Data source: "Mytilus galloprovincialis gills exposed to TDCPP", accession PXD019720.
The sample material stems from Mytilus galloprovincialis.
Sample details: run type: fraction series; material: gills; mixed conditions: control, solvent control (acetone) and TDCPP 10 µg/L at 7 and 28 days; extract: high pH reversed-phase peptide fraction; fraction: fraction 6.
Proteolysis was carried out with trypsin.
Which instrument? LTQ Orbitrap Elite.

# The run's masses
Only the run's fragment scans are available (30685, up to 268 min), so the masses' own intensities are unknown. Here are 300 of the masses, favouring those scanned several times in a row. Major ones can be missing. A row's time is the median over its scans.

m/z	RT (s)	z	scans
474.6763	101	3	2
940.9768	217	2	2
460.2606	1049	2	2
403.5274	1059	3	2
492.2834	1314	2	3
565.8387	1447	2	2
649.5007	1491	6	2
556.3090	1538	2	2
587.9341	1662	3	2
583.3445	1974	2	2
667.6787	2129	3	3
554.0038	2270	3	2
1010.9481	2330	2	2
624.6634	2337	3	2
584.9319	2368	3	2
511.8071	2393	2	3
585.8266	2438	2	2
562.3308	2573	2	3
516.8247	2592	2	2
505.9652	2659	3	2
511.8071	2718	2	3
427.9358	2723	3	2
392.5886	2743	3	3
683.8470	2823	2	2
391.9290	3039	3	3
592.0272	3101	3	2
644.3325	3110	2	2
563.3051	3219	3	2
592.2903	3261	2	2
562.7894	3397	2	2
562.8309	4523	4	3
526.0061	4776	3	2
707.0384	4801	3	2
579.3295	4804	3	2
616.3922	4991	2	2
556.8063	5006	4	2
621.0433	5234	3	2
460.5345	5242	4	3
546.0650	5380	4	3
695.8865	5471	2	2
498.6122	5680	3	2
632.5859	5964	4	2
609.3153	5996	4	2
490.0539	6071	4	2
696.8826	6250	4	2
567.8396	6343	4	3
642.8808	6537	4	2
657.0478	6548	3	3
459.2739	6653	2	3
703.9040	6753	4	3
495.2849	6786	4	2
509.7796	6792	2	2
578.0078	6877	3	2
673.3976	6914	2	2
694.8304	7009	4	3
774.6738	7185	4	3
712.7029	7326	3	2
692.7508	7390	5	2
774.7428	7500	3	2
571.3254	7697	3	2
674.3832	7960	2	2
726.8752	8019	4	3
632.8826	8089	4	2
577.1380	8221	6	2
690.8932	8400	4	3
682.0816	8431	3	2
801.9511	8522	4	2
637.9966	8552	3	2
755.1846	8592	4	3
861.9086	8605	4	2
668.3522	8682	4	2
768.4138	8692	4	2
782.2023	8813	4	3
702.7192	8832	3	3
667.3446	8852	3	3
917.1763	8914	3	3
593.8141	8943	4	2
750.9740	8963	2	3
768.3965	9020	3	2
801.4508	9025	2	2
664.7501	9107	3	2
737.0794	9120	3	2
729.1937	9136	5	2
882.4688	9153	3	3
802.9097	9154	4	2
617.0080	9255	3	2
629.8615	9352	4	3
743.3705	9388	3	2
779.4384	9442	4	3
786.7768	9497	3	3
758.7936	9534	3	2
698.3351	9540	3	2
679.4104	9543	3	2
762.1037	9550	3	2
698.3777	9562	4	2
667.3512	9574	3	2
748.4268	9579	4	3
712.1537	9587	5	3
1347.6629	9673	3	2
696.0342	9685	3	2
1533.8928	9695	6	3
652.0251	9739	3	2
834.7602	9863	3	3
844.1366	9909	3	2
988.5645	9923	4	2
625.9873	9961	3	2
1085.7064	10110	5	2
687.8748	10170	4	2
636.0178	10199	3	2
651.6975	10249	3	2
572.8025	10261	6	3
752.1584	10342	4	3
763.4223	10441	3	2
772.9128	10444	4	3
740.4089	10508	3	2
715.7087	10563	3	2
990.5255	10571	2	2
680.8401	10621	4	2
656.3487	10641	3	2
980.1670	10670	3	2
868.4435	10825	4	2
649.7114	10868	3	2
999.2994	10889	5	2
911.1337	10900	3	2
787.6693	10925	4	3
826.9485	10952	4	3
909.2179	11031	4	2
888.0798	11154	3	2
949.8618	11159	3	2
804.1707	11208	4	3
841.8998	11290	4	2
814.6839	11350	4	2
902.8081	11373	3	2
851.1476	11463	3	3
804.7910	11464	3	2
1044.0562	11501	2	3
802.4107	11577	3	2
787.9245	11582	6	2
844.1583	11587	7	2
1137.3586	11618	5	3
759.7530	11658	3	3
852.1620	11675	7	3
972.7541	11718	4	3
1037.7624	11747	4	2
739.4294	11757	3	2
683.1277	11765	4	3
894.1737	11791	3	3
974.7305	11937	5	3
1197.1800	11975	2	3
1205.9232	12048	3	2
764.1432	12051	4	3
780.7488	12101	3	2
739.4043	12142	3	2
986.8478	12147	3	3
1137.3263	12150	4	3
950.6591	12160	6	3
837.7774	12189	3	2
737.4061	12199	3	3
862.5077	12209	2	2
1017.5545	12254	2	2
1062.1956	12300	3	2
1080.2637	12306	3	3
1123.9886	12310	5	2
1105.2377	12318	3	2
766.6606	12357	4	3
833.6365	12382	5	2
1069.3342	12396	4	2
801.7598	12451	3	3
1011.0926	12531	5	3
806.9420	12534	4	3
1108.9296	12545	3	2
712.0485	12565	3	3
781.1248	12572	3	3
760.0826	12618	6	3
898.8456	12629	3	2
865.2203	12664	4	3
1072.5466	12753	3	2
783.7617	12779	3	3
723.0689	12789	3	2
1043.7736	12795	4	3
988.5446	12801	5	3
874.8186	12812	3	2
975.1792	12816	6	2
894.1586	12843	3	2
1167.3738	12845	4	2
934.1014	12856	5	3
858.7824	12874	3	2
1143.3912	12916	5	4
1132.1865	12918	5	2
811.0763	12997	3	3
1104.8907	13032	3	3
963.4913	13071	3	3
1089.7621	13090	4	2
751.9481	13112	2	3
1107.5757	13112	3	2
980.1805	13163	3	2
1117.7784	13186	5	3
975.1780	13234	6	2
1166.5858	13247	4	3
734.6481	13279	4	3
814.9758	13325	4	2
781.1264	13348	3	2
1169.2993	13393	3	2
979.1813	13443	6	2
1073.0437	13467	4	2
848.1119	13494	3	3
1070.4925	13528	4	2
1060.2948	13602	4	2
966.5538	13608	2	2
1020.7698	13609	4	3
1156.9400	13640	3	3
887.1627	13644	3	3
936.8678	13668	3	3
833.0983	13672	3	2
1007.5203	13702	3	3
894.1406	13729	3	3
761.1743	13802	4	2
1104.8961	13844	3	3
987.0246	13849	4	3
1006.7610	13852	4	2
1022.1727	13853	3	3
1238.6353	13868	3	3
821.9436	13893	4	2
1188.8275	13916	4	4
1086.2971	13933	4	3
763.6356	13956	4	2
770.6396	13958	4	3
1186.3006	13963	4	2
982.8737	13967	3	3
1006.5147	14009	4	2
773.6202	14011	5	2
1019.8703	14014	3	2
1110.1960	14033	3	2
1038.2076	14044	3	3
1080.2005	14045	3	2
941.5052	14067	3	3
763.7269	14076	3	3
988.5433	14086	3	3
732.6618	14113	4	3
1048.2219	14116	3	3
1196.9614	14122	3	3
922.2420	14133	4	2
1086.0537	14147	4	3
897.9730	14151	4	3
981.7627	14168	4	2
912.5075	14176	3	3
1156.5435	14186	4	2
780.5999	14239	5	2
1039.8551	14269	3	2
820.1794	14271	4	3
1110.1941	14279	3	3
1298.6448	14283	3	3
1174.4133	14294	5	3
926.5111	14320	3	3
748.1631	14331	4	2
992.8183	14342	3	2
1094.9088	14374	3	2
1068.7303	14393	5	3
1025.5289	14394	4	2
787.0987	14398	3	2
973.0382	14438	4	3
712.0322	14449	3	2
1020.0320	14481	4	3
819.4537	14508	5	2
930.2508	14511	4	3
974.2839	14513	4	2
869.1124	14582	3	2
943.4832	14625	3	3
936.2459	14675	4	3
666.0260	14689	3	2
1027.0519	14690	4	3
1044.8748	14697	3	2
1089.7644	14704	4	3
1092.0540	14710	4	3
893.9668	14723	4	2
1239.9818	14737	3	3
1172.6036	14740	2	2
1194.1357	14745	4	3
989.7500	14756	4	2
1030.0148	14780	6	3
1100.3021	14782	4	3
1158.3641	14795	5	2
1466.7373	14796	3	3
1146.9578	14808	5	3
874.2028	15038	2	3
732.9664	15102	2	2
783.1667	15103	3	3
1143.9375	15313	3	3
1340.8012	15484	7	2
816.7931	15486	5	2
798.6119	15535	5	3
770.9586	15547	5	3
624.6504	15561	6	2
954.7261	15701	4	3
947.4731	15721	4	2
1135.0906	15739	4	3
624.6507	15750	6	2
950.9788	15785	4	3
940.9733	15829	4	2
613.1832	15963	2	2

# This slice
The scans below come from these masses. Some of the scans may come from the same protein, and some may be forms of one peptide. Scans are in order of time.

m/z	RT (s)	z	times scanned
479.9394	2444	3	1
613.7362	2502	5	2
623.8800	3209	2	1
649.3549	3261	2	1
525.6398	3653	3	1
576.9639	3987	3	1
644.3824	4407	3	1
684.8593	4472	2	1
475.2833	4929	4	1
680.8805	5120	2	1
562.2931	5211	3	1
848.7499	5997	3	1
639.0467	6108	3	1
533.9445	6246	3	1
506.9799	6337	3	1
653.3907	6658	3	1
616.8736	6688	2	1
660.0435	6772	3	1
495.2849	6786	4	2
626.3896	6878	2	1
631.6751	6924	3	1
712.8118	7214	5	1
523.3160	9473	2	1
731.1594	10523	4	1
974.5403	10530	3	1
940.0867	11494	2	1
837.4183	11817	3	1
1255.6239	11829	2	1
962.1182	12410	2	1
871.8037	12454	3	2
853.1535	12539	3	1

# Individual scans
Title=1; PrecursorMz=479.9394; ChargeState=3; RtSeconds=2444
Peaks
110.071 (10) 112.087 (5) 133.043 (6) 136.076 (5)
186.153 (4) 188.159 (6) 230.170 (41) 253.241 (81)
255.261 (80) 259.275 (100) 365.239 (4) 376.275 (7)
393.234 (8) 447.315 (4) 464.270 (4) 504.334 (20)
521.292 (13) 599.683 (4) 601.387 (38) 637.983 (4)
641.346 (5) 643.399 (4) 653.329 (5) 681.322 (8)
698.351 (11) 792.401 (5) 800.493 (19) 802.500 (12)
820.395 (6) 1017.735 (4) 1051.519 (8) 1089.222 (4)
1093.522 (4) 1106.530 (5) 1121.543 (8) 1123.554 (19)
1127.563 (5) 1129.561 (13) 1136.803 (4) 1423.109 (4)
Proposed sequence: [+229.1629]-YAGC[+57.0215]RPGAK[+229.1629]
Match confidence: 0.99
Ions assigned:
230.170  whole tag
601.387  y4+
504.334  y3+
521.292  b3+
681.322  b4+
393.234  b1+
376.275  y1+
133.043  C(cam) immonium
820.395  b5-NH3+
112.087  R-NH3 immonium
653.329  a4+
136.076  Y immonium
447.315  y2+
365.239  a1+
464.270  b2+

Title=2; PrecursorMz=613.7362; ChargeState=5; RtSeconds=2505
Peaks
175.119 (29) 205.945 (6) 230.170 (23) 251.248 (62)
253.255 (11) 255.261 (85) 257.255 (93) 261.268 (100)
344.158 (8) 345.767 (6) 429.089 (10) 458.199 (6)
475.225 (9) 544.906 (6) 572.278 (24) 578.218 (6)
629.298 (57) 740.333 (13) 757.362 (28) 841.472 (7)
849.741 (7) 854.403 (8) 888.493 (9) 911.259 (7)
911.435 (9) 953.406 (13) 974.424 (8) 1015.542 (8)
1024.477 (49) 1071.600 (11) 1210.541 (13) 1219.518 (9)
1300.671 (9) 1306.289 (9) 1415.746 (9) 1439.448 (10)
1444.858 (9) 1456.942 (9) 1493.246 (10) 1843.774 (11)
Proposed sequence: [+229.1629]-GK[+229.1629]SGK[+229.1629]PGQVGDRGEP[+15.9949]GPQGPNGER
Match confidence: 0.40
Not ruled out: other, 0.60
Ions assigned:
629.298  y6+
1024.477  y10+
175.119  y1+
757.362  y7+
572.278  y5+
230.170  whole tag
1210.541  y12+
740.333  y7-NH3+
911.435  y9+
475.225  y4+
854.403  y8+
344.158  y3-NH3+
458.199  y4-NH3+

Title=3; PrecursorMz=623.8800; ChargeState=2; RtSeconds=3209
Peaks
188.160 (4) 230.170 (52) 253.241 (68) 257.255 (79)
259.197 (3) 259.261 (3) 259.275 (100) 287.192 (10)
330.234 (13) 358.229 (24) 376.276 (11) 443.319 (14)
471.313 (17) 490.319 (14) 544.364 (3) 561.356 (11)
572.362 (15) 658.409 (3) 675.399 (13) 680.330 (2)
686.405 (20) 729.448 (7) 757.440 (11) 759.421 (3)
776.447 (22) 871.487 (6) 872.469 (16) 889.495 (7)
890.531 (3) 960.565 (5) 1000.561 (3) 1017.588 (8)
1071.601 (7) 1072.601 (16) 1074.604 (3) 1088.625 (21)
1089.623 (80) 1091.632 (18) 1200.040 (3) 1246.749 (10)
Proposed sequence: [+229.1629]-GAITNANK[+229.1629]
Match confidence: 0.99
Ions assigned:
230.170  whole tag
358.229  b2+
776.447  y5+
686.405  b5+
471.313  b3+
572.362  b4+
490.319  y2+
443.319  a3+
675.399  y4+
330.234  a2+
376.276  y1+
757.440  b6+
561.356  y3+
1246.749  precursor+
287.192  b1+
729.448  a6+
871.487  b7+
960.565  y7+
259.197  a1+
759.421  y5-NH3+
658.409  a5+
544.364  a4+

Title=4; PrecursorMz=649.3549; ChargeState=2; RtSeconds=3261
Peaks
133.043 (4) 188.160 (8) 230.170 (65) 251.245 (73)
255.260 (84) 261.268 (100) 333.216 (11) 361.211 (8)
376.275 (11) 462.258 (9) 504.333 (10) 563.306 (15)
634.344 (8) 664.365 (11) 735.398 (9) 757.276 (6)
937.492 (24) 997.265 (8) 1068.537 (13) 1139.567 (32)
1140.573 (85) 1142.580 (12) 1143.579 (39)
Proposed sequence: [+229.1629]-MTTAC[+57.0215]QK[+229.1629]
Match confidence: 0.99
Ions assigned:
230.170  whole tag
937.492  y6+
563.306  b3+
664.365  y3+
333.216  a1+
376.275  y1+
504.333  y2+
462.258  b2+
735.398  y4+
361.211  b1+
634.344  b4+
133.043  C(cam) immonium

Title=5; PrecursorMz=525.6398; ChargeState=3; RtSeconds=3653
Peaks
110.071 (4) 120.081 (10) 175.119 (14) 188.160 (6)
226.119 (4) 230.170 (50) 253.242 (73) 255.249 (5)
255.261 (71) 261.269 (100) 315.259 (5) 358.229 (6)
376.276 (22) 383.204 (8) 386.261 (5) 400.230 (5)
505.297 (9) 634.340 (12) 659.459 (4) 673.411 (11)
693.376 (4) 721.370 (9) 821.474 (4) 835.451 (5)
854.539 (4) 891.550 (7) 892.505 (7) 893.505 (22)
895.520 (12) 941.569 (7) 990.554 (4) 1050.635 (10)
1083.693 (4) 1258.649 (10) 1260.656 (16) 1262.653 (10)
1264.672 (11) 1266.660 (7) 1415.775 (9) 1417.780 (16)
Proposed sequence: [+229.1629]-GAFESPK[+229.1629]PQR
Match confidence: 0.90
Ions assigned:
230.170  whole tag
175.119  y1+
634.340  b4+
120.081  F immonium
505.297  b3+
721.370  b5+
383.204  y3-NH3+
941.569  y6+
358.229  b2+
400.230  y3+
693.376  a5+
854.539  y5+

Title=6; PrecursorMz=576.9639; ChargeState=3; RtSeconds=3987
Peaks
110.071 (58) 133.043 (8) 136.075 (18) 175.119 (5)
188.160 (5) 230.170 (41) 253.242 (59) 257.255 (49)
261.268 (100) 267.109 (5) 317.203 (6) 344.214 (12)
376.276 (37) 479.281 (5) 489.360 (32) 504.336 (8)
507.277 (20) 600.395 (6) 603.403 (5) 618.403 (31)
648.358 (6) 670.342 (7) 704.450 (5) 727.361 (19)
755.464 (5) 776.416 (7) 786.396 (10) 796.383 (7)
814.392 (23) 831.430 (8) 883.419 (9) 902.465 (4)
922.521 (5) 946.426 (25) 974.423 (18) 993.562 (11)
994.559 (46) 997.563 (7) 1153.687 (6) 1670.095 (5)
Proposed sequence: [+229.1629]-NYYGSC[+57.0215]HEIK[+229.1629]
Match confidence: 0.99
Ions assigned:
110.071  H immonium
230.170  whole tag
376.276  y1+
489.360  y2+
618.403  y3+
946.426  a6+
814.392  b5+
507.277  b2+
727.361  b4+
974.423  b6+
136.075  Y immonium
344.214  b1+
786.396  a5+
133.043  C(cam) immonium
796.383  b5-H2O+
670.342  b3+
600.395  y3-H2O+
267.109  int HE
755.464  y4+
479.281  a2+

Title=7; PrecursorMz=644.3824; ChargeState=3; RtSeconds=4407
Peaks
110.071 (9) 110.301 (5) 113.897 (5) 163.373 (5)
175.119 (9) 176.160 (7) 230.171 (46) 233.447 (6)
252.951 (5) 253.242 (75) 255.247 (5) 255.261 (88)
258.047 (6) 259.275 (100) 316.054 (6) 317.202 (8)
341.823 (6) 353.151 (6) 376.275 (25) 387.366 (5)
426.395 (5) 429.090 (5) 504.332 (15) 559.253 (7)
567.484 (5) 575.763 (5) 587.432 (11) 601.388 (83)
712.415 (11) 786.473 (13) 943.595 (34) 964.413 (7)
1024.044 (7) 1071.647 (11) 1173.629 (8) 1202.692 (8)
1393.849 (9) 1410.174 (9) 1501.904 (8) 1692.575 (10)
Proposed sequence: [+229.1629]-K[+229.1629]IQDQMQPQK[+229.1629]
Match confidence: 0.99
Ions assigned:
601.388  y3+
230.171  whole tag
943.595  b4+
376.275  y1+
504.332  y2+
1071.647  b5+
587.432  b1+
712.415  y4-NH3+
1202.692  b6+

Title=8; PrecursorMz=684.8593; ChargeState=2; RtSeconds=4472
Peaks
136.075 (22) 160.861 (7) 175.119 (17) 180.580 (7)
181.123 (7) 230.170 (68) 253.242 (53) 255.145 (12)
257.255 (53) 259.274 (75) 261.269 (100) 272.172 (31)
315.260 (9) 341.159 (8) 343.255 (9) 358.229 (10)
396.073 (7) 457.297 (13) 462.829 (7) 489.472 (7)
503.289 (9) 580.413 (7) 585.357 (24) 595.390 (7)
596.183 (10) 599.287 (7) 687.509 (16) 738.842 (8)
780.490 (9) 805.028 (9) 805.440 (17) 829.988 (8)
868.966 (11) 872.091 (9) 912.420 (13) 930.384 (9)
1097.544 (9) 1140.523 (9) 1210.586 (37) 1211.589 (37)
Proposed sequence: [+229.1629]-GAVQYGYEPR
Match confidence: 0.99
Ions assigned:
230.170  whole tag
272.172  y2+
585.357  b4+
136.075  Y immonium
805.440  b6+
175.119  y1+
457.297  b3+
912.420  y7+
255.145  y2-NH3+
358.229  b2+
1097.544  b8+

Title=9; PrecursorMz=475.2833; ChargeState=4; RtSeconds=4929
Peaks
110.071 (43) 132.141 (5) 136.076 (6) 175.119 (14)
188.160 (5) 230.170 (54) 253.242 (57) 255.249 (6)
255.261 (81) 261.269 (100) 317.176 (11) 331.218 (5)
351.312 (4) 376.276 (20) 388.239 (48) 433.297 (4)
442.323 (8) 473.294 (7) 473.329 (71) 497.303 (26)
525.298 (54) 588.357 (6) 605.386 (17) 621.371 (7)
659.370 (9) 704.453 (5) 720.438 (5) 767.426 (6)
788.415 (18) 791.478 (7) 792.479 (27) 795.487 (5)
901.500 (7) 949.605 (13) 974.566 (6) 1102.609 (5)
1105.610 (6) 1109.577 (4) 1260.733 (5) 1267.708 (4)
Proposed sequence: [+229.1629]-TGHLEWK[+229.1629]DPK[+229.1629]
Match confidence: 0.99
Ions assigned:
473.329  y2+
525.298  b3+
230.170  whole tag
388.239  b2+
110.071  H immonium
497.303  a3+
376.276  y1+
788.415  int EWK[+229.1629]D
659.370  int WK[+229.1629]D
767.426  b5+
588.357  y3+
331.218  b1+
1260.733  y6+

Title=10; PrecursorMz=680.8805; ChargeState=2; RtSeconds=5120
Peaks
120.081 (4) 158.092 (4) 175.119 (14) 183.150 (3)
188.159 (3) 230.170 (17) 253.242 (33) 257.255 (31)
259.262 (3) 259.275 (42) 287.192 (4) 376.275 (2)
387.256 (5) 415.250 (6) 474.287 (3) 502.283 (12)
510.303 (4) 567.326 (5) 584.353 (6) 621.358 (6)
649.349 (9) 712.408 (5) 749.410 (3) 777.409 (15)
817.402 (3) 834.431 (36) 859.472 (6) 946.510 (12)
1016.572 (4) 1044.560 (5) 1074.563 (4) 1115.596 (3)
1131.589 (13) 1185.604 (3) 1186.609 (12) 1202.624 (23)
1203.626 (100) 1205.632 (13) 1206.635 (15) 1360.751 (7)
Proposed sequence: [+229.1629]-GQSFQGPLAAR
Match confidence: 0.99
Ions assigned:
834.431  b6+
230.170  whole tag
777.409  b5+
175.119  y1+
502.283  b3+
946.510  y9+
649.349  b4+
1360.751  precursor+
621.358  a4+
415.250  b2+
859.472  y8+
584.353  y6+
712.408  y7+
567.326  y6-NH3+
387.256  a2+
1044.560  b8+
287.192  b1+
1016.572  a8+
120.081  F immonium
510.303  y5-NH3+
1074.563  y10+
158.092  y1-NH3+
749.410  a5+
474.287  a3+
817.402  b6-NH3+
1115.596  b9+

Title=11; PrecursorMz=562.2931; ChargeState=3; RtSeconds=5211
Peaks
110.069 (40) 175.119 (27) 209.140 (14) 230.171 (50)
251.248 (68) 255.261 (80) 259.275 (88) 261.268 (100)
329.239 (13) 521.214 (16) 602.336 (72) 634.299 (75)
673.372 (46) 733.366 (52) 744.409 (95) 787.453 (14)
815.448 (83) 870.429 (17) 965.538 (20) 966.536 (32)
Proposed sequence: [+229.1629]-VTGDAAAHVLC[+57.0215]ADR
Match confidence: 0.99
Ions assigned:
744.409  b6+
815.448  b7+
634.299  y5+
602.336  b4+
733.366  y6+
230.171  whole tag
673.372  b5+
175.119  y1+
870.429  y7+
521.214  y4+
787.453  a7+
329.239  b1+

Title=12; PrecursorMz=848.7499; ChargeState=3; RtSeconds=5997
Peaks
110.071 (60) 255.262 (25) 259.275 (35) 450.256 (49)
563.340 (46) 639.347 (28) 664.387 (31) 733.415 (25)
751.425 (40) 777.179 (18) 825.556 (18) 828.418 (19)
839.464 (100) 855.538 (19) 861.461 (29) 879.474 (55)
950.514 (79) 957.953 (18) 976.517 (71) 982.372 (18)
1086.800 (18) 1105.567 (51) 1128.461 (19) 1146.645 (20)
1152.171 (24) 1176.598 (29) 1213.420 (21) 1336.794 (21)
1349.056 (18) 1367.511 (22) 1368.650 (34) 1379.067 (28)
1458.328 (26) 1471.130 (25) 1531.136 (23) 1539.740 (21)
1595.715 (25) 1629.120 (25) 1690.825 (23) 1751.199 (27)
Proposed sequence: [+229.1629]-GYITSQAC[+57.0215]SGNAEHSLTTVYR
Match confidence: 0.99
Ions assigned:
839.464  y7+
950.514  b7+
976.517  y8+
110.071  H immonium
879.474  b6+
1105.567  y9+
450.256  b2+
563.340  b3+
751.425  b5+
1368.650  b11+
664.387  b4+
1176.598  y10+
861.461  b6-H2O+
639.347  y5+
733.415  b5-H2O+

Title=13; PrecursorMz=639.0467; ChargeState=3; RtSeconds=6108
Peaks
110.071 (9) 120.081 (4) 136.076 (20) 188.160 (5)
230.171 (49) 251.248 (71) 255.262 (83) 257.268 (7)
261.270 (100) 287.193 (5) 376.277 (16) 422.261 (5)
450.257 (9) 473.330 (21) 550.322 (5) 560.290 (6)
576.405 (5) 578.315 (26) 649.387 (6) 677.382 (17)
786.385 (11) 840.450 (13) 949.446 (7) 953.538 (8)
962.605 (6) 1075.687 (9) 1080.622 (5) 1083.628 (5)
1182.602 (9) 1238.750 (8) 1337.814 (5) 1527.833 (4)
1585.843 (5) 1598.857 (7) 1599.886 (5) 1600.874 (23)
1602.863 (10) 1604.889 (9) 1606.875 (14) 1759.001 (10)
Proposed sequence: [+229.1629]-GYQVYLNDK[+229.1629]K[+229.1629]
Match confidence: 0.99
Ions assigned:
230.171  whole tag
578.315  b3+
136.076  Y immonium
677.382  b4+
376.277  y1+
840.450  b5+
1075.687  y5+
1182.602  b8+
450.257  b2+
953.538  b6+
1238.750  y6+
962.605  y4+
649.387  a4+
287.193  b1+
422.261  a2+
1337.814  y7+
550.322  a3+

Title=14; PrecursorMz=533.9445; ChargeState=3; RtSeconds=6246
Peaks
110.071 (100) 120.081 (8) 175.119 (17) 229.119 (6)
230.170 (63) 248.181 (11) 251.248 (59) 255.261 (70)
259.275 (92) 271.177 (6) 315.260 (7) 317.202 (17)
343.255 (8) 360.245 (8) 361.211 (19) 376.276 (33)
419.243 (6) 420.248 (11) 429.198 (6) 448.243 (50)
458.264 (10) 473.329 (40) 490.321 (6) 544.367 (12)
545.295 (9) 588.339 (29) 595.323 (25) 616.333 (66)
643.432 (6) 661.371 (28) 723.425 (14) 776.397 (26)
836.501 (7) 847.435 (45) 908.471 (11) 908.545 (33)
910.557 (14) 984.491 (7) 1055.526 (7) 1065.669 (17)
Proposed sequence: [+229.1629]-SMPAHADLEMLR
Match confidence: 0.99
Ions assigned:
110.071  H immonium
616.333  b4+
230.170  whole tag
448.243  b2+
847.435  y7+
588.339  a4+
661.371  y5+
776.397  y6+
175.119  y1+
317.202  b1+
420.248  a2+
545.295  b3+
984.491  y8+
1055.526  y9+
419.243  y3+
271.177  y2-NH3+
429.198  int ADLE

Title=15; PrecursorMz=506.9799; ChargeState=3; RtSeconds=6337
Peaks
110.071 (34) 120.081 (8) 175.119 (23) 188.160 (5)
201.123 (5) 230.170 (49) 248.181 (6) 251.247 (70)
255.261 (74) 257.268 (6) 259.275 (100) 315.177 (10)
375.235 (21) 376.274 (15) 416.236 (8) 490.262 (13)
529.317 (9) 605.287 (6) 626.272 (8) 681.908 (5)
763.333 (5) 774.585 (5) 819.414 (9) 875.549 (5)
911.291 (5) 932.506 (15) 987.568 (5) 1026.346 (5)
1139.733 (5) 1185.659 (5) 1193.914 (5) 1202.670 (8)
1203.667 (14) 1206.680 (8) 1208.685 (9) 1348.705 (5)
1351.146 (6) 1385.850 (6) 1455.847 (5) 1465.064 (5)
Proposed sequence: [+229.1629]-K[+229.1629]LTLDDLSR
Match confidence: 0.90
Ions assigned:
230.170  whole tag
175.119  y1+
375.235  y3+
932.506  y8+
490.262  y4+
819.414  y7+
605.287  y5+

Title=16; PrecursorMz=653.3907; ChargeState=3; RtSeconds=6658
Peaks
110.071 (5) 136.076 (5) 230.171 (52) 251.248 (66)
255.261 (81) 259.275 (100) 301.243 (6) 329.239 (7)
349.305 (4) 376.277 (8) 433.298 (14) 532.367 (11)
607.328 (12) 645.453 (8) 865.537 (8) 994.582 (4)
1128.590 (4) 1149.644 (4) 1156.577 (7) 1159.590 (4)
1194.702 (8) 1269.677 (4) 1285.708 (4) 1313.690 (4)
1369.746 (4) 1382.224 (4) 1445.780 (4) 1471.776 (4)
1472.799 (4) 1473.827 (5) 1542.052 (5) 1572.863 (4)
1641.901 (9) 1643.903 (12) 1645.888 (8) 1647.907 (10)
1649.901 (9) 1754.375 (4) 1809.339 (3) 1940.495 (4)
Proposed sequence: [+229.1629]-VYDK[+229.1629]EGYIVGK[+229.1629]
Match confidence: 0.99
Ions assigned:
230.171  whole tag
433.298  y2+
607.328  b3+
532.367  y3+
865.537  y6+
645.453  y4+
376.277  y1+
329.239  b1+
301.243  a1+
136.076  Y immonium
994.582  y7+

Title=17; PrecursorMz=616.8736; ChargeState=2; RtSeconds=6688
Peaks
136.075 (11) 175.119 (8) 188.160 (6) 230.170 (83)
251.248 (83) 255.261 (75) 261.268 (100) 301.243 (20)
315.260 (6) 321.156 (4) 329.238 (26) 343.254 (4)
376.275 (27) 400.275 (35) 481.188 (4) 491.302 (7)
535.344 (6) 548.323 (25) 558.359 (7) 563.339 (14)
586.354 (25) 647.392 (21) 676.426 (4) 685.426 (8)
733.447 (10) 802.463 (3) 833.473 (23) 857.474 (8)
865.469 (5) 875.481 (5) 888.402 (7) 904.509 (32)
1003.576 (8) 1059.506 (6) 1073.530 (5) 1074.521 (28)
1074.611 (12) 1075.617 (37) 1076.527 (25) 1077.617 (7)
Proposed sequence: [+229.1629]-VAWVGDK[+229.1629]
Match confidence: 0.99
Ions assigned:
230.170  whole tag
400.275  b2+
904.509  y6+
376.275  y1+
329.238  b1+
548.323  y3+
586.354  b3+
833.473  y5+
647.392  y4+
301.243  a1+
857.474  b6+
685.426  b4+
558.359  a3+
491.302  y2+
Further peaks fit a co-eluting peptide: [+229.1629]-LGYIGC[+57.0215]YR (2+, m/z 615.83): y1+ 175.119, b3+ 563.339, b4+ 676.426, b5+ 733.447, y7+ 888.402

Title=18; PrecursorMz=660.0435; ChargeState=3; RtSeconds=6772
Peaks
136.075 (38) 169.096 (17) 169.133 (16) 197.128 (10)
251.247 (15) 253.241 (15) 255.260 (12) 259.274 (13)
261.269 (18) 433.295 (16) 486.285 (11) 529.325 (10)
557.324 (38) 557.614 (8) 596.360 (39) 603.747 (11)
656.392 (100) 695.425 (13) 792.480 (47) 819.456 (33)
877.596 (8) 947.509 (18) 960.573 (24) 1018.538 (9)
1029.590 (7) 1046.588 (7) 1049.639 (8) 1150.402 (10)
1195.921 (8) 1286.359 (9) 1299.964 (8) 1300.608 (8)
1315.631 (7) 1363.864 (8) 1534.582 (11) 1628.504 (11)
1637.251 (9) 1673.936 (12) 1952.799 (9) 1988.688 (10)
Proposed sequence: [+229.1629]-GAAGAVYQAPAPVYGK[+229.1629]
Match confidence: 0.99
Ions assigned:
656.392  b6+
792.480  y5+
596.360  y3+
557.324  b5+
136.075  Y immonium
819.456  b7+
960.573  y7+
947.509  b8+
169.096  int AP
169.133  int PV-CO
433.295  y2+
695.425  y4+
486.285  b4+
197.128  int PV
529.325  a5+
1018.538  b9+

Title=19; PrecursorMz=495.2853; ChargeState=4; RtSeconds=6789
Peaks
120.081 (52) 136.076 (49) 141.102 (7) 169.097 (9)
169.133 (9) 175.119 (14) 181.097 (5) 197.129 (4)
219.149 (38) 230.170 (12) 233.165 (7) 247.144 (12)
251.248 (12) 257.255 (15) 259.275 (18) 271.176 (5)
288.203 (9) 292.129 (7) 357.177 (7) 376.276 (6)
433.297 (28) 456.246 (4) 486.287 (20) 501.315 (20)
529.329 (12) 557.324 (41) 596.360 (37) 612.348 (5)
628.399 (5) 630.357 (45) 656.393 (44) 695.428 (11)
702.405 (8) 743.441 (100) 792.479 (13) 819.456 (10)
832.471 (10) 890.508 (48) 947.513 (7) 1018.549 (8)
The same neutral mass as scan 18, in a different charge state and at about the same time. The peaks in common include that scan's b6+, b7+, b8+, b9+, y2+, y3+, y4+ and y5+.
Proposed sequence: [+229.1629]-GAAGAVYQAPAPVYGK[+229.1629]
Match confidence: 0.99
Ions assigned:
136.076  Y immonium
656.393  b6+
557.324  b5+
596.360  y3+
433.297  y2+
486.287  b4+
792.479  y5+
529.329  a5+
230.170  whole tag
695.428  y4+
819.456  b7+
1018.549  b9+
947.513  b8+
376.276  y1+
628.399  a6+

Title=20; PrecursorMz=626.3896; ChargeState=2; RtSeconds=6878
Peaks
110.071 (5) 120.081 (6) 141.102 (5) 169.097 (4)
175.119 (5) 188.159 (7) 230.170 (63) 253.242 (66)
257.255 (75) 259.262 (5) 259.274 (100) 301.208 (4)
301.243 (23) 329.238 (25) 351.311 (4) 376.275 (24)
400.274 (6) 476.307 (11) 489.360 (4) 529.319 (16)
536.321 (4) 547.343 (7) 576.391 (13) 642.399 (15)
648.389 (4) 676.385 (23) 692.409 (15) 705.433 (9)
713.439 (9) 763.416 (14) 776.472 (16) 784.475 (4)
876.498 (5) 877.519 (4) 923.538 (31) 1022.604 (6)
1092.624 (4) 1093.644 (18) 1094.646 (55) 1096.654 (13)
Proposed sequence: [+229.1629]-VFAESIK[+229.1629]
Match confidence: 0.99
Ions assigned:
230.170  whole tag
923.538  y6+
329.238  b1+
376.275  y1+
301.243  a1+
676.385  b4+
776.472  y5+
763.416  b5+
576.391  y3+
476.307  b2+
705.433  y4+
547.343  b3+
120.081  F immonium
876.498  b6+
648.389  a4+
489.360  y2+

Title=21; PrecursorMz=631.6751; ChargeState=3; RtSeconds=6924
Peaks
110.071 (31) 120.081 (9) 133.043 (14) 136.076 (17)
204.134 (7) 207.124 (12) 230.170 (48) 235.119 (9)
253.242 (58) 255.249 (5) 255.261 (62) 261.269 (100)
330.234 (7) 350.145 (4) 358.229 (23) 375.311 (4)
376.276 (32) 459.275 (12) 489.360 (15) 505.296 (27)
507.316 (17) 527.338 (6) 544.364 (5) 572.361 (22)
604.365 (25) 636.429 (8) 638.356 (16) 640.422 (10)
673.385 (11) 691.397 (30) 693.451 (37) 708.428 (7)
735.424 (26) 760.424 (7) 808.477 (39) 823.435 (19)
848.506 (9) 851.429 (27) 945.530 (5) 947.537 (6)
Proposed sequence: [+229.1629]-QFVSC[+57.0215]PHN[+0.9840]GFIK[+229.1629]
Match confidence: 0.99
Ions assigned:
230.170  whole tag
808.477  y5+
693.451  y4+
376.276  y1+
110.071  H immonium
691.397  b4+
505.296  b2+
851.429  b5+
604.365  b3+
358.229  b1+
823.435  a5+
489.360  y2+
133.043  C(cam) immonium
673.385  b4-H2O+
120.081  F immonium
636.429  y3+
330.234  a1+
945.530  y6+
350.145  int PHN[+0.9840]

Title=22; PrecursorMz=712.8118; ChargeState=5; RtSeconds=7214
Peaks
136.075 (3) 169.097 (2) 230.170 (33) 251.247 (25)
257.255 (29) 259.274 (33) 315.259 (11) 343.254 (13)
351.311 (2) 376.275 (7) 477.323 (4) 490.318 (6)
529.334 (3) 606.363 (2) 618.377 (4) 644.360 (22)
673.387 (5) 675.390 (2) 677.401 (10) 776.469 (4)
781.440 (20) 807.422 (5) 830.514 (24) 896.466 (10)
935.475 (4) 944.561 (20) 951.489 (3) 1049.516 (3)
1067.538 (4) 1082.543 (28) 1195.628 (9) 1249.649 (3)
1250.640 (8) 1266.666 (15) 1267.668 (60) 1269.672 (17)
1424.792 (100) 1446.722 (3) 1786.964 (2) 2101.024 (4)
Proposed sequence: [+229.1629]-K[+229.1629]QDPPDRDISIGPAFYK[+229.1629]PAVAETK[+229.1629]
Match confidence: 0.90
Ions assigned:
230.170  whole tag
830.514  b3+
944.561  y7+
677.401  y4+
376.275  y1+
776.469  y5+
477.323  y2+
136.075  Y immonium
606.363  y3+
Further peaks fit a co-eluting peptide: [+229.1629]-IWDYQNK[+229.1629] (2+, m/z 712.90): y2+ 490.318, b2+ 529.334, y3+ 618.377, b3+ 644.360, y4+ 781.440, b4+ 807.422, y5+ 896.466, y6+ 1082.543

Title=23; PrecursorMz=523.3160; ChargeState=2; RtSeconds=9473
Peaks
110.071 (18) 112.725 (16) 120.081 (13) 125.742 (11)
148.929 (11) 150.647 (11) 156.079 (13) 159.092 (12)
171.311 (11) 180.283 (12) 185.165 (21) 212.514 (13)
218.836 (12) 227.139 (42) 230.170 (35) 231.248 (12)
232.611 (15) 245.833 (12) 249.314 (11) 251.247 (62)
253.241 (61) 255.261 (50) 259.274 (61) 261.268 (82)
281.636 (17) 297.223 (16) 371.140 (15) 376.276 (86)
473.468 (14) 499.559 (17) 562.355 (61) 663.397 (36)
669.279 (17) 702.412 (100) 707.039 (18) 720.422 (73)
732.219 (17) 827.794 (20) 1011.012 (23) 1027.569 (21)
Proposed sequence: [+42.0106]-ALVGTWK[+229.1629]
Match confidence: 0.99
Ions assigned:
702.412  y4-H2O+
376.276  y1+
720.422  y4+
562.355  y2+
227.139  b2+
663.397  y3+
230.170  whole tag
159.092  W immonium

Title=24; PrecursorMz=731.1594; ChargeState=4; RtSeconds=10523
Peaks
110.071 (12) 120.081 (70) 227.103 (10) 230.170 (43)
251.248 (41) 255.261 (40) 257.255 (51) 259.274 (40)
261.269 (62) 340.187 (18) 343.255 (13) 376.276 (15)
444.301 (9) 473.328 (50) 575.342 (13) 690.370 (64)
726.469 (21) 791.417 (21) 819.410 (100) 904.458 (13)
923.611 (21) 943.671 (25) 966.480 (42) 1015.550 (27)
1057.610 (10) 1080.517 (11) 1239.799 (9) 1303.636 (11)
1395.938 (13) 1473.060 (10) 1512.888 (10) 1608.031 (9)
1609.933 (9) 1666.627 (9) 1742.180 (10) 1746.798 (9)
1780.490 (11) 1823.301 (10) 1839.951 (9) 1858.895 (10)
Proposed sequence: [+229.1629]-TIMDEFNATNC[+57.0215]PELILK[+229.1629]PK[+229.1629]
Match confidence: 0.98
Ions assigned:
819.410  b5+
120.081  F immonium
690.370  b4+
473.328  y2+
230.170  whole tag
966.480  b6+
943.671  y4+
791.417  a5+
923.611  int PELILK[+229.1629]
340.187  int PEL
376.276  y1+
575.342  b3+
1395.938  y8+
1080.517  b7+
227.103  int PE
444.301  b2+

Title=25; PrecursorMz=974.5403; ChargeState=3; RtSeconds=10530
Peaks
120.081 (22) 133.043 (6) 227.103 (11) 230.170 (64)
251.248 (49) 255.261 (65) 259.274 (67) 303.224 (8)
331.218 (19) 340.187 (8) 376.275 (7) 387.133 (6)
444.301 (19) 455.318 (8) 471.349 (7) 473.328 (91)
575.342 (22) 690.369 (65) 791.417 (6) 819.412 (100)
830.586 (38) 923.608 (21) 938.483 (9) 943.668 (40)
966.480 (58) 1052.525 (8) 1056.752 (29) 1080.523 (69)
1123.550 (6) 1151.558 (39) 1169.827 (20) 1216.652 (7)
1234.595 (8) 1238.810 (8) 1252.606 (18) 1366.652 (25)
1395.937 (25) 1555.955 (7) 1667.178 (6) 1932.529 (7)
The same neutral mass as scan 24, in a different charge state and at about the same time. Recurring here: that scan's b4+, b5+, b6+, b7+, y1+, y2+, y4+ and y8+.
Proposed sequence: [+229.1629]-TIMDEFNATNC[+57.0215]PELILK[+229.1629]PK[+229.1629]
Match confidence: 0.99
Ions assigned:
819.412  b5+
473.328  y2+
1080.523  b7+
690.369  b4+
230.170  whole tag
966.480  b6+
943.668  y4+
1151.558  b8+
830.586  y3+
1056.752  y5+
1395.937  y8+
1366.652  b10+
575.342  b3+
120.081  F immonium
923.608  int PELILK[+229.1629]
1169.827  y6+
331.218  b1+
444.301  b2+
1252.606  b9+
227.103  int PE
938.483  a6+
340.187  int PEL
455.318  y2-H2O+
1234.595  b9-H2O+
303.224  a1+
1052.525  a7+
376.275  y1+
1555.955  y9+
471.349  int LK[+229.1629]
133.043  C(cam) immonium
791.417  a5+
387.133  int C[+57.0215]PE

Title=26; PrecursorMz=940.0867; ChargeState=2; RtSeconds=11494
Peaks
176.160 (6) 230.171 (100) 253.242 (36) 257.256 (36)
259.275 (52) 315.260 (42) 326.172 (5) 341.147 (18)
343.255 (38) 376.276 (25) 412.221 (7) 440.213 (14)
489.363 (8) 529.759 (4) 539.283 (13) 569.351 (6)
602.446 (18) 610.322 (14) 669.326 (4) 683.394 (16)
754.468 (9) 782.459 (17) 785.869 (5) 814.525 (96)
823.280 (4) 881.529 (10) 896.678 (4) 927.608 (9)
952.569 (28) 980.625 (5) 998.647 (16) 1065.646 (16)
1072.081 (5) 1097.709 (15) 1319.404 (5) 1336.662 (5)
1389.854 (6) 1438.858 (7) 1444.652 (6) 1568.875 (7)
Proposed sequence: [+229.1629]-IPENVVAIPDLIK[+229.1629]
Match confidence: 0.99
Ions assigned:
230.171  whole tag
814.525  y5+
315.260  a1+
343.255  b1+
952.569  b7+
376.276  y1+
341.147  int PEN
602.446  y3+
782.459  b5+
1065.646  b8+
998.647  y7+
683.394  b4+
1097.709  y8+
610.322  int PENVVA
440.213  int PENV
539.283  int PENVV
881.529  b6+
927.608  y6+
754.468  a5+
489.363  y2+
569.351  b3+
326.172  int IPD

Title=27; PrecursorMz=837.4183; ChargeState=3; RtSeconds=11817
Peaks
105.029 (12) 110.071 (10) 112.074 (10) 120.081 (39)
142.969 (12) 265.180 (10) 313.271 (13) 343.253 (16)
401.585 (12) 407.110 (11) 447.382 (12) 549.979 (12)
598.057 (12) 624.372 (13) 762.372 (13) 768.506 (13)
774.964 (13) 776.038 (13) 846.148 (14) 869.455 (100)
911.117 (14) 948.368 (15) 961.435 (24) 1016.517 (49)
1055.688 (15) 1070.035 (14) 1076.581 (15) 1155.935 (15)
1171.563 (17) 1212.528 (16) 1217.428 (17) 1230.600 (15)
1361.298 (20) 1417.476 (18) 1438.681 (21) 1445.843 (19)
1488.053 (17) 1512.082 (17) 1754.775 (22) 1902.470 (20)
Proposed sequence: [+229.1629]-IPNEADFLAVYSTSSGYGSFR
Match confidence: 0.60
Not ruled out: other, 0.40
Ions assigned:
869.455  b6+
1016.517  b7+
120.081  F immonium
961.435  y9+
343.253  b1+

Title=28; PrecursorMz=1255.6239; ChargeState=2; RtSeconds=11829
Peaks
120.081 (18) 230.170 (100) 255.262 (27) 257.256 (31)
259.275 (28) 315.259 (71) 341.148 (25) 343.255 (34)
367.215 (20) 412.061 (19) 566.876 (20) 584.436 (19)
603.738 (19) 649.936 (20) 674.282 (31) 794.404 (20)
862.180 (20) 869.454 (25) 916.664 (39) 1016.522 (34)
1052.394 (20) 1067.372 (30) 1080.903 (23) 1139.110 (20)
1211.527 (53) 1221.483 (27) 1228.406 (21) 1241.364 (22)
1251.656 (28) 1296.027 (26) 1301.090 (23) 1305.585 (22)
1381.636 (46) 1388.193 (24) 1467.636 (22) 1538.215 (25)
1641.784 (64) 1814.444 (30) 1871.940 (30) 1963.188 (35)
Proposed sequence: [+229.1629]-IPNEADFLAVYSTSSGYGSFR
Match confidence: 0.90
Ions assigned:
230.170  whole tag
315.259  a1+
1641.784  y15+
1211.527  y11+
1381.636  y13+
343.255  b1+
1016.522  b7+
869.454  b6+
341.148  int PNE
120.081  F immonium

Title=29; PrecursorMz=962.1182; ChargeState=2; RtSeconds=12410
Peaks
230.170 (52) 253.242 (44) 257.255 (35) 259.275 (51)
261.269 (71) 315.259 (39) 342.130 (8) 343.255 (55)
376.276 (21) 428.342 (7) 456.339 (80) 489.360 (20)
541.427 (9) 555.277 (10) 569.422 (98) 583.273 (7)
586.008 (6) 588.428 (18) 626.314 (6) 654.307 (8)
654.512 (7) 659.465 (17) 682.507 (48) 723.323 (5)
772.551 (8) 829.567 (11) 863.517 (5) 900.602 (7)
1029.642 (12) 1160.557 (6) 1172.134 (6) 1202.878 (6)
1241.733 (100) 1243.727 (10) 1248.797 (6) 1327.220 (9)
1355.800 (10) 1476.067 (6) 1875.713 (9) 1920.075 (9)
Proposed sequence: [+229.1629]-IIIIPDEAGLAVLK[+229.1629]
Match confidence: 0.99
Ions assigned:
1241.733  y10+
569.422  b3+
456.339  b2+
343.255  b1+
230.170  whole tag
682.507  b4+
315.259  a1+
376.276  y1+
489.360  y2+
588.428  y3+
659.465  y4+
1029.642  y8+
829.567  y6+
541.427  a3+
342.130  int PDE
772.551  y5+
428.342  a2+
654.512  a4+
900.602  y7+
583.273  int PDEAGL

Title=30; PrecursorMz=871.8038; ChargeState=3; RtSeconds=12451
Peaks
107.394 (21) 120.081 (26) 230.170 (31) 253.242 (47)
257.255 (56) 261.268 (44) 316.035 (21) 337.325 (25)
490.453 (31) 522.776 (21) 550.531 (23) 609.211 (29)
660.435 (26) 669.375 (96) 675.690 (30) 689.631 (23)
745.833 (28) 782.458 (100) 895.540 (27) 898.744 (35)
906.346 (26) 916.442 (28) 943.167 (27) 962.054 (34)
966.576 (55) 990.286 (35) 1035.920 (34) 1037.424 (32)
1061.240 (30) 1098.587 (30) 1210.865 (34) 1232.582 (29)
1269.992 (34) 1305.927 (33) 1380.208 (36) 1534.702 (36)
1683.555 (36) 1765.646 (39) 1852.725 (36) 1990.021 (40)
Proposed sequence: [+229.1629]-LNPDLIAIGYGQFEFSDQK[+229.1629]
Match confidence: 0.60
Not ruled out: other, 0.40
Ions assigned:
782.458  b5+
669.375  b4+
966.576  b7+
230.170  whole tag
895.540  b6+
120.081  F immonium

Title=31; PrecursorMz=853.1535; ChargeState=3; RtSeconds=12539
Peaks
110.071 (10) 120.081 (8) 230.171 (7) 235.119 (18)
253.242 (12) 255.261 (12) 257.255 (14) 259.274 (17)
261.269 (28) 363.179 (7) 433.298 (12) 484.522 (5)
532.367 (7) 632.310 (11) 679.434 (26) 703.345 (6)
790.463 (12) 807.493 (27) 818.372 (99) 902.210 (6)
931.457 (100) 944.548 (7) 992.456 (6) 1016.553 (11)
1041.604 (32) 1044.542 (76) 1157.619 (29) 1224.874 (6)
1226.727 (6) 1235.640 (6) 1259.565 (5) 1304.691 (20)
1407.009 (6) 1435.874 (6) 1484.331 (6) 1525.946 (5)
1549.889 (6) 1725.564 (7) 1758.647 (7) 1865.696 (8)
Proposed sequence: [+229.1629]-ASEDADILIFVLPHQFVGK[+229.1629]
Match confidence: 0.99
Ions assigned:
931.457  b7+
818.372  b6+
1044.542  b8+
1041.604  y7+
1157.619  b9+
807.493  y5+
679.434  y4+
1304.691  b10+
235.119  int PH
433.298  y2+
790.463  y5-NH3+
1016.553  a8+
632.310  b4+
110.071  H immonium
120.081  F immonium
944.548  y6+
230.171  whole tag
532.367  y3+
363.179  int PHQ
703.345  b5+

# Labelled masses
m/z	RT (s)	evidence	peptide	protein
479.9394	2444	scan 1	[+229.1629]-YAGC[+57.0215]RPGAK[+229.1629]	Fibronectin type-III domain-containing protein (A0A8B6G0F8)
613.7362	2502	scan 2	[+229.1629]-GK[+229.1629]SGK[+229.1629]PGQVGDRGEP[+15.9949]GPQGPNGER (only a guess)	Collagen, type V/XI/XXIV/XXVII, alpha (A0A8B6G747), if the peptide is right
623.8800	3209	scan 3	[+229.1629]-GAITNANK[+229.1629]	Acetyl-CoA hydrolase (A0A8B6EXG2)
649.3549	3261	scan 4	[+229.1629]-MTTAC[+57.0215]QK[+229.1629]	Mitochondrial import inner membrane translocase subunit (A0A8B6CF67)
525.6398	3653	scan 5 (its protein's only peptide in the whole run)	[+229.1629]-GAFESPK[+229.1629]PQR	Uncharacterized protein (A0A8B6F5F5) (rests on one peptide)
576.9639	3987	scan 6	[+229.1629]-NYYGSC[+57.0215]HEIK[+229.1629]	Uncharacterized protein (A0A8B6GGY4)
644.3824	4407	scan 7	[+229.1629]-K[+229.1629]IQDQMQPQK[+229.1629]	Mitochondrial import inner membrane translocase subunit (A0A8B6CF67)
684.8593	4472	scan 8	[+229.1629]-GAVQYGYEPR	a variant or close relative of Uncharacterized protein (A0A8B6BMQ0)
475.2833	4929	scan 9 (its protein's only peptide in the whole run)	[+229.1629]-TGHLEWK[+229.1629]DPK[+229.1629]	Vacuolar protein-sorting-associated protein 25 (A0A8B6C0Z9) (rests on one peptide)
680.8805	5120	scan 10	[+229.1629]-GQSFQGPLAAR	Glycerol-3-phosphate dehydrogenase [NAD(+)] (A0A8B6H6J5)
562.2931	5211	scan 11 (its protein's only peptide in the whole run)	[+229.1629]-VTGDAAAHVLC[+57.0215]ADR	C-type lectin domain-containing protein (A0A8B6CV91) (rests on one peptide)
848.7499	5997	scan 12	[+229.1629]-GYITSQAC[+57.0215]SGNAEHSLTTVYR	TLDc domain-containing protein (A0A8B6CYY9)
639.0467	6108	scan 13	[+229.1629]-GYQVYLNDK[+229.1629]K[+229.1629]	Fibronectin type-III domain-containing protein (A0A8B6G0F8)
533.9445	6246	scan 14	[+229.1629]-SMPAHADLEMLR	Dynein axonemal intermediate chain 4 (A0A8B6GZR0)
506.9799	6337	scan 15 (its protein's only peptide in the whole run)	[+229.1629]-K[+229.1629]LTLDDLSR	Uncharacterized protein (A0A8B6EAB2) (rests on one peptide)
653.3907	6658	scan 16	[+229.1629]-VYDK[+229.1629]EGYIVGK[+229.1629]	Collagen, type V/XI/XXIV/XXVII, alpha (A0A8B6G747)
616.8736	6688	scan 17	[+229.1629]-VAWVGDK[+229.1629]	Uncharacterized protein (A0A8B6BMQ0)
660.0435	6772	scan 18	[+229.1629]-GAAGAVYQAPAPVYGK[+229.1629]	Collagen, type IV, alpha (A0A8B6EZ83)
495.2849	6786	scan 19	[+229.1629]-GAAGAVYQAPAPVYGK[+229.1629]	Collagen, type IV, alpha (A0A8B6EZ83)
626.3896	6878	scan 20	[+229.1629]-VFAESIK[+229.1629]	Uncharacterized protein (A0A8B6BMQ0)
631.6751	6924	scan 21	[+229.1629]-QFVSC[+57.0215]PHN[+0.9840]GFIK[+229.1629]	Uncharacterized protein (A0A8B6GGY4)
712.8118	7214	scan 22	[+229.1629]-K[+229.1629]QDPPDRDISIGPAFYK[+229.1629]PAVAETK[+229.1629]	Sperm-tail PG-rich repeat-containing protein 2 (A0A8B6CR00)
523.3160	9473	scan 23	[+42.0106]-ALVGTWK[+229.1629]	Lipocalin/cytosolic fatty-acid binding domain-containing protein (A0A8B6GHC2)
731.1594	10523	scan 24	[+229.1629]-TIMDEFNATNC[+57.0215]PELILK[+229.1629]PK[+229.1629]	a variant or close relative of Caspase-3 (A0A8B6H6P4)
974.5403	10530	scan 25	[+229.1629]-TIMDEFNATNC[+57.0215]PELILK[+229.1629]PK[+229.1629]	a variant or close relative of Caspase-3 (A0A8B6H6P4)
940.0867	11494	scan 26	[+229.1629]-IPENVVAIPDLIK[+229.1629]	Glycerol-3-phosphate dehydrogenase [NAD(+)] (A0A8B6H6J5)
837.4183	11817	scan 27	[+229.1629]-IPNEADFLAVYSTSSGYGSFR (uncertain)	Caspase-3 (A0A8B6H6P4), if the peptide is right
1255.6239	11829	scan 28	[+229.1629]-IPNEADFLAVYSTSSGYGSFR	Caspase-3 (A0A8B6H6P4)
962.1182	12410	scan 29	[+229.1629]-IIIIPDEAGLAVLK[+229.1629]	Uncharacterized protein (A0A8B6BMQ0)
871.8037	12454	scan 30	[+229.1629]-LNPDLIAIGYGQFEFSDQK[+229.1629] (uncertain)	Dynein axonemal intermediate chain 4 (A0A8B6GZR0), if the peptide is right
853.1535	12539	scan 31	[+229.1629]-ASEDADILIFVLPHQFVGK[+229.1629]	Glycerol-3-phosphate dehydrogenase [NAD(+)] (A0A8B6H6J5)

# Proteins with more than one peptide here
- Scans 1 and 13: 2 peptides of Fibronectin type-III domain-containing protein (MGAL_10B018343, A0A8B6G0F8). These scans cover residues 626-634 and 1280-1289 of its 2164 residues.
- Scans 4 and 7: 2 peptides of Mitochondrial import inner membrane translocase subunit (MGAL_10B037066, A0A8B6CF67). These scans cover residues 29-35 and 86-95 of its 96 residues.
- Scans 6 and 21: 2 peptides of Uncharacterized protein (MGAL_10B059614, A0A8B6GGY4). These scans cover residues 50-59 and 137-148 of its 235 residues.
- Scans 8, 17, 20 and 29: 4 peptides of Uncharacterized protein (MGAL_10B048713, A0A8B6BMQ0) or of its close relatives.
- Scans 10, 26 and 31: 3 peptides of Glycerol-3-phosphate dehydrogenase [NAD(+)] (MGAL_10B089656, A0A8B6H6J5). These scans cover residues 70-101 and 294-304 of its 349 residues.
- Scans 24, 25 and 28: 2 peptides of Caspase-3 (MGAL_10B001658, A0A8B6H6P4) or of its close relatives. Scan 27 may belong here too.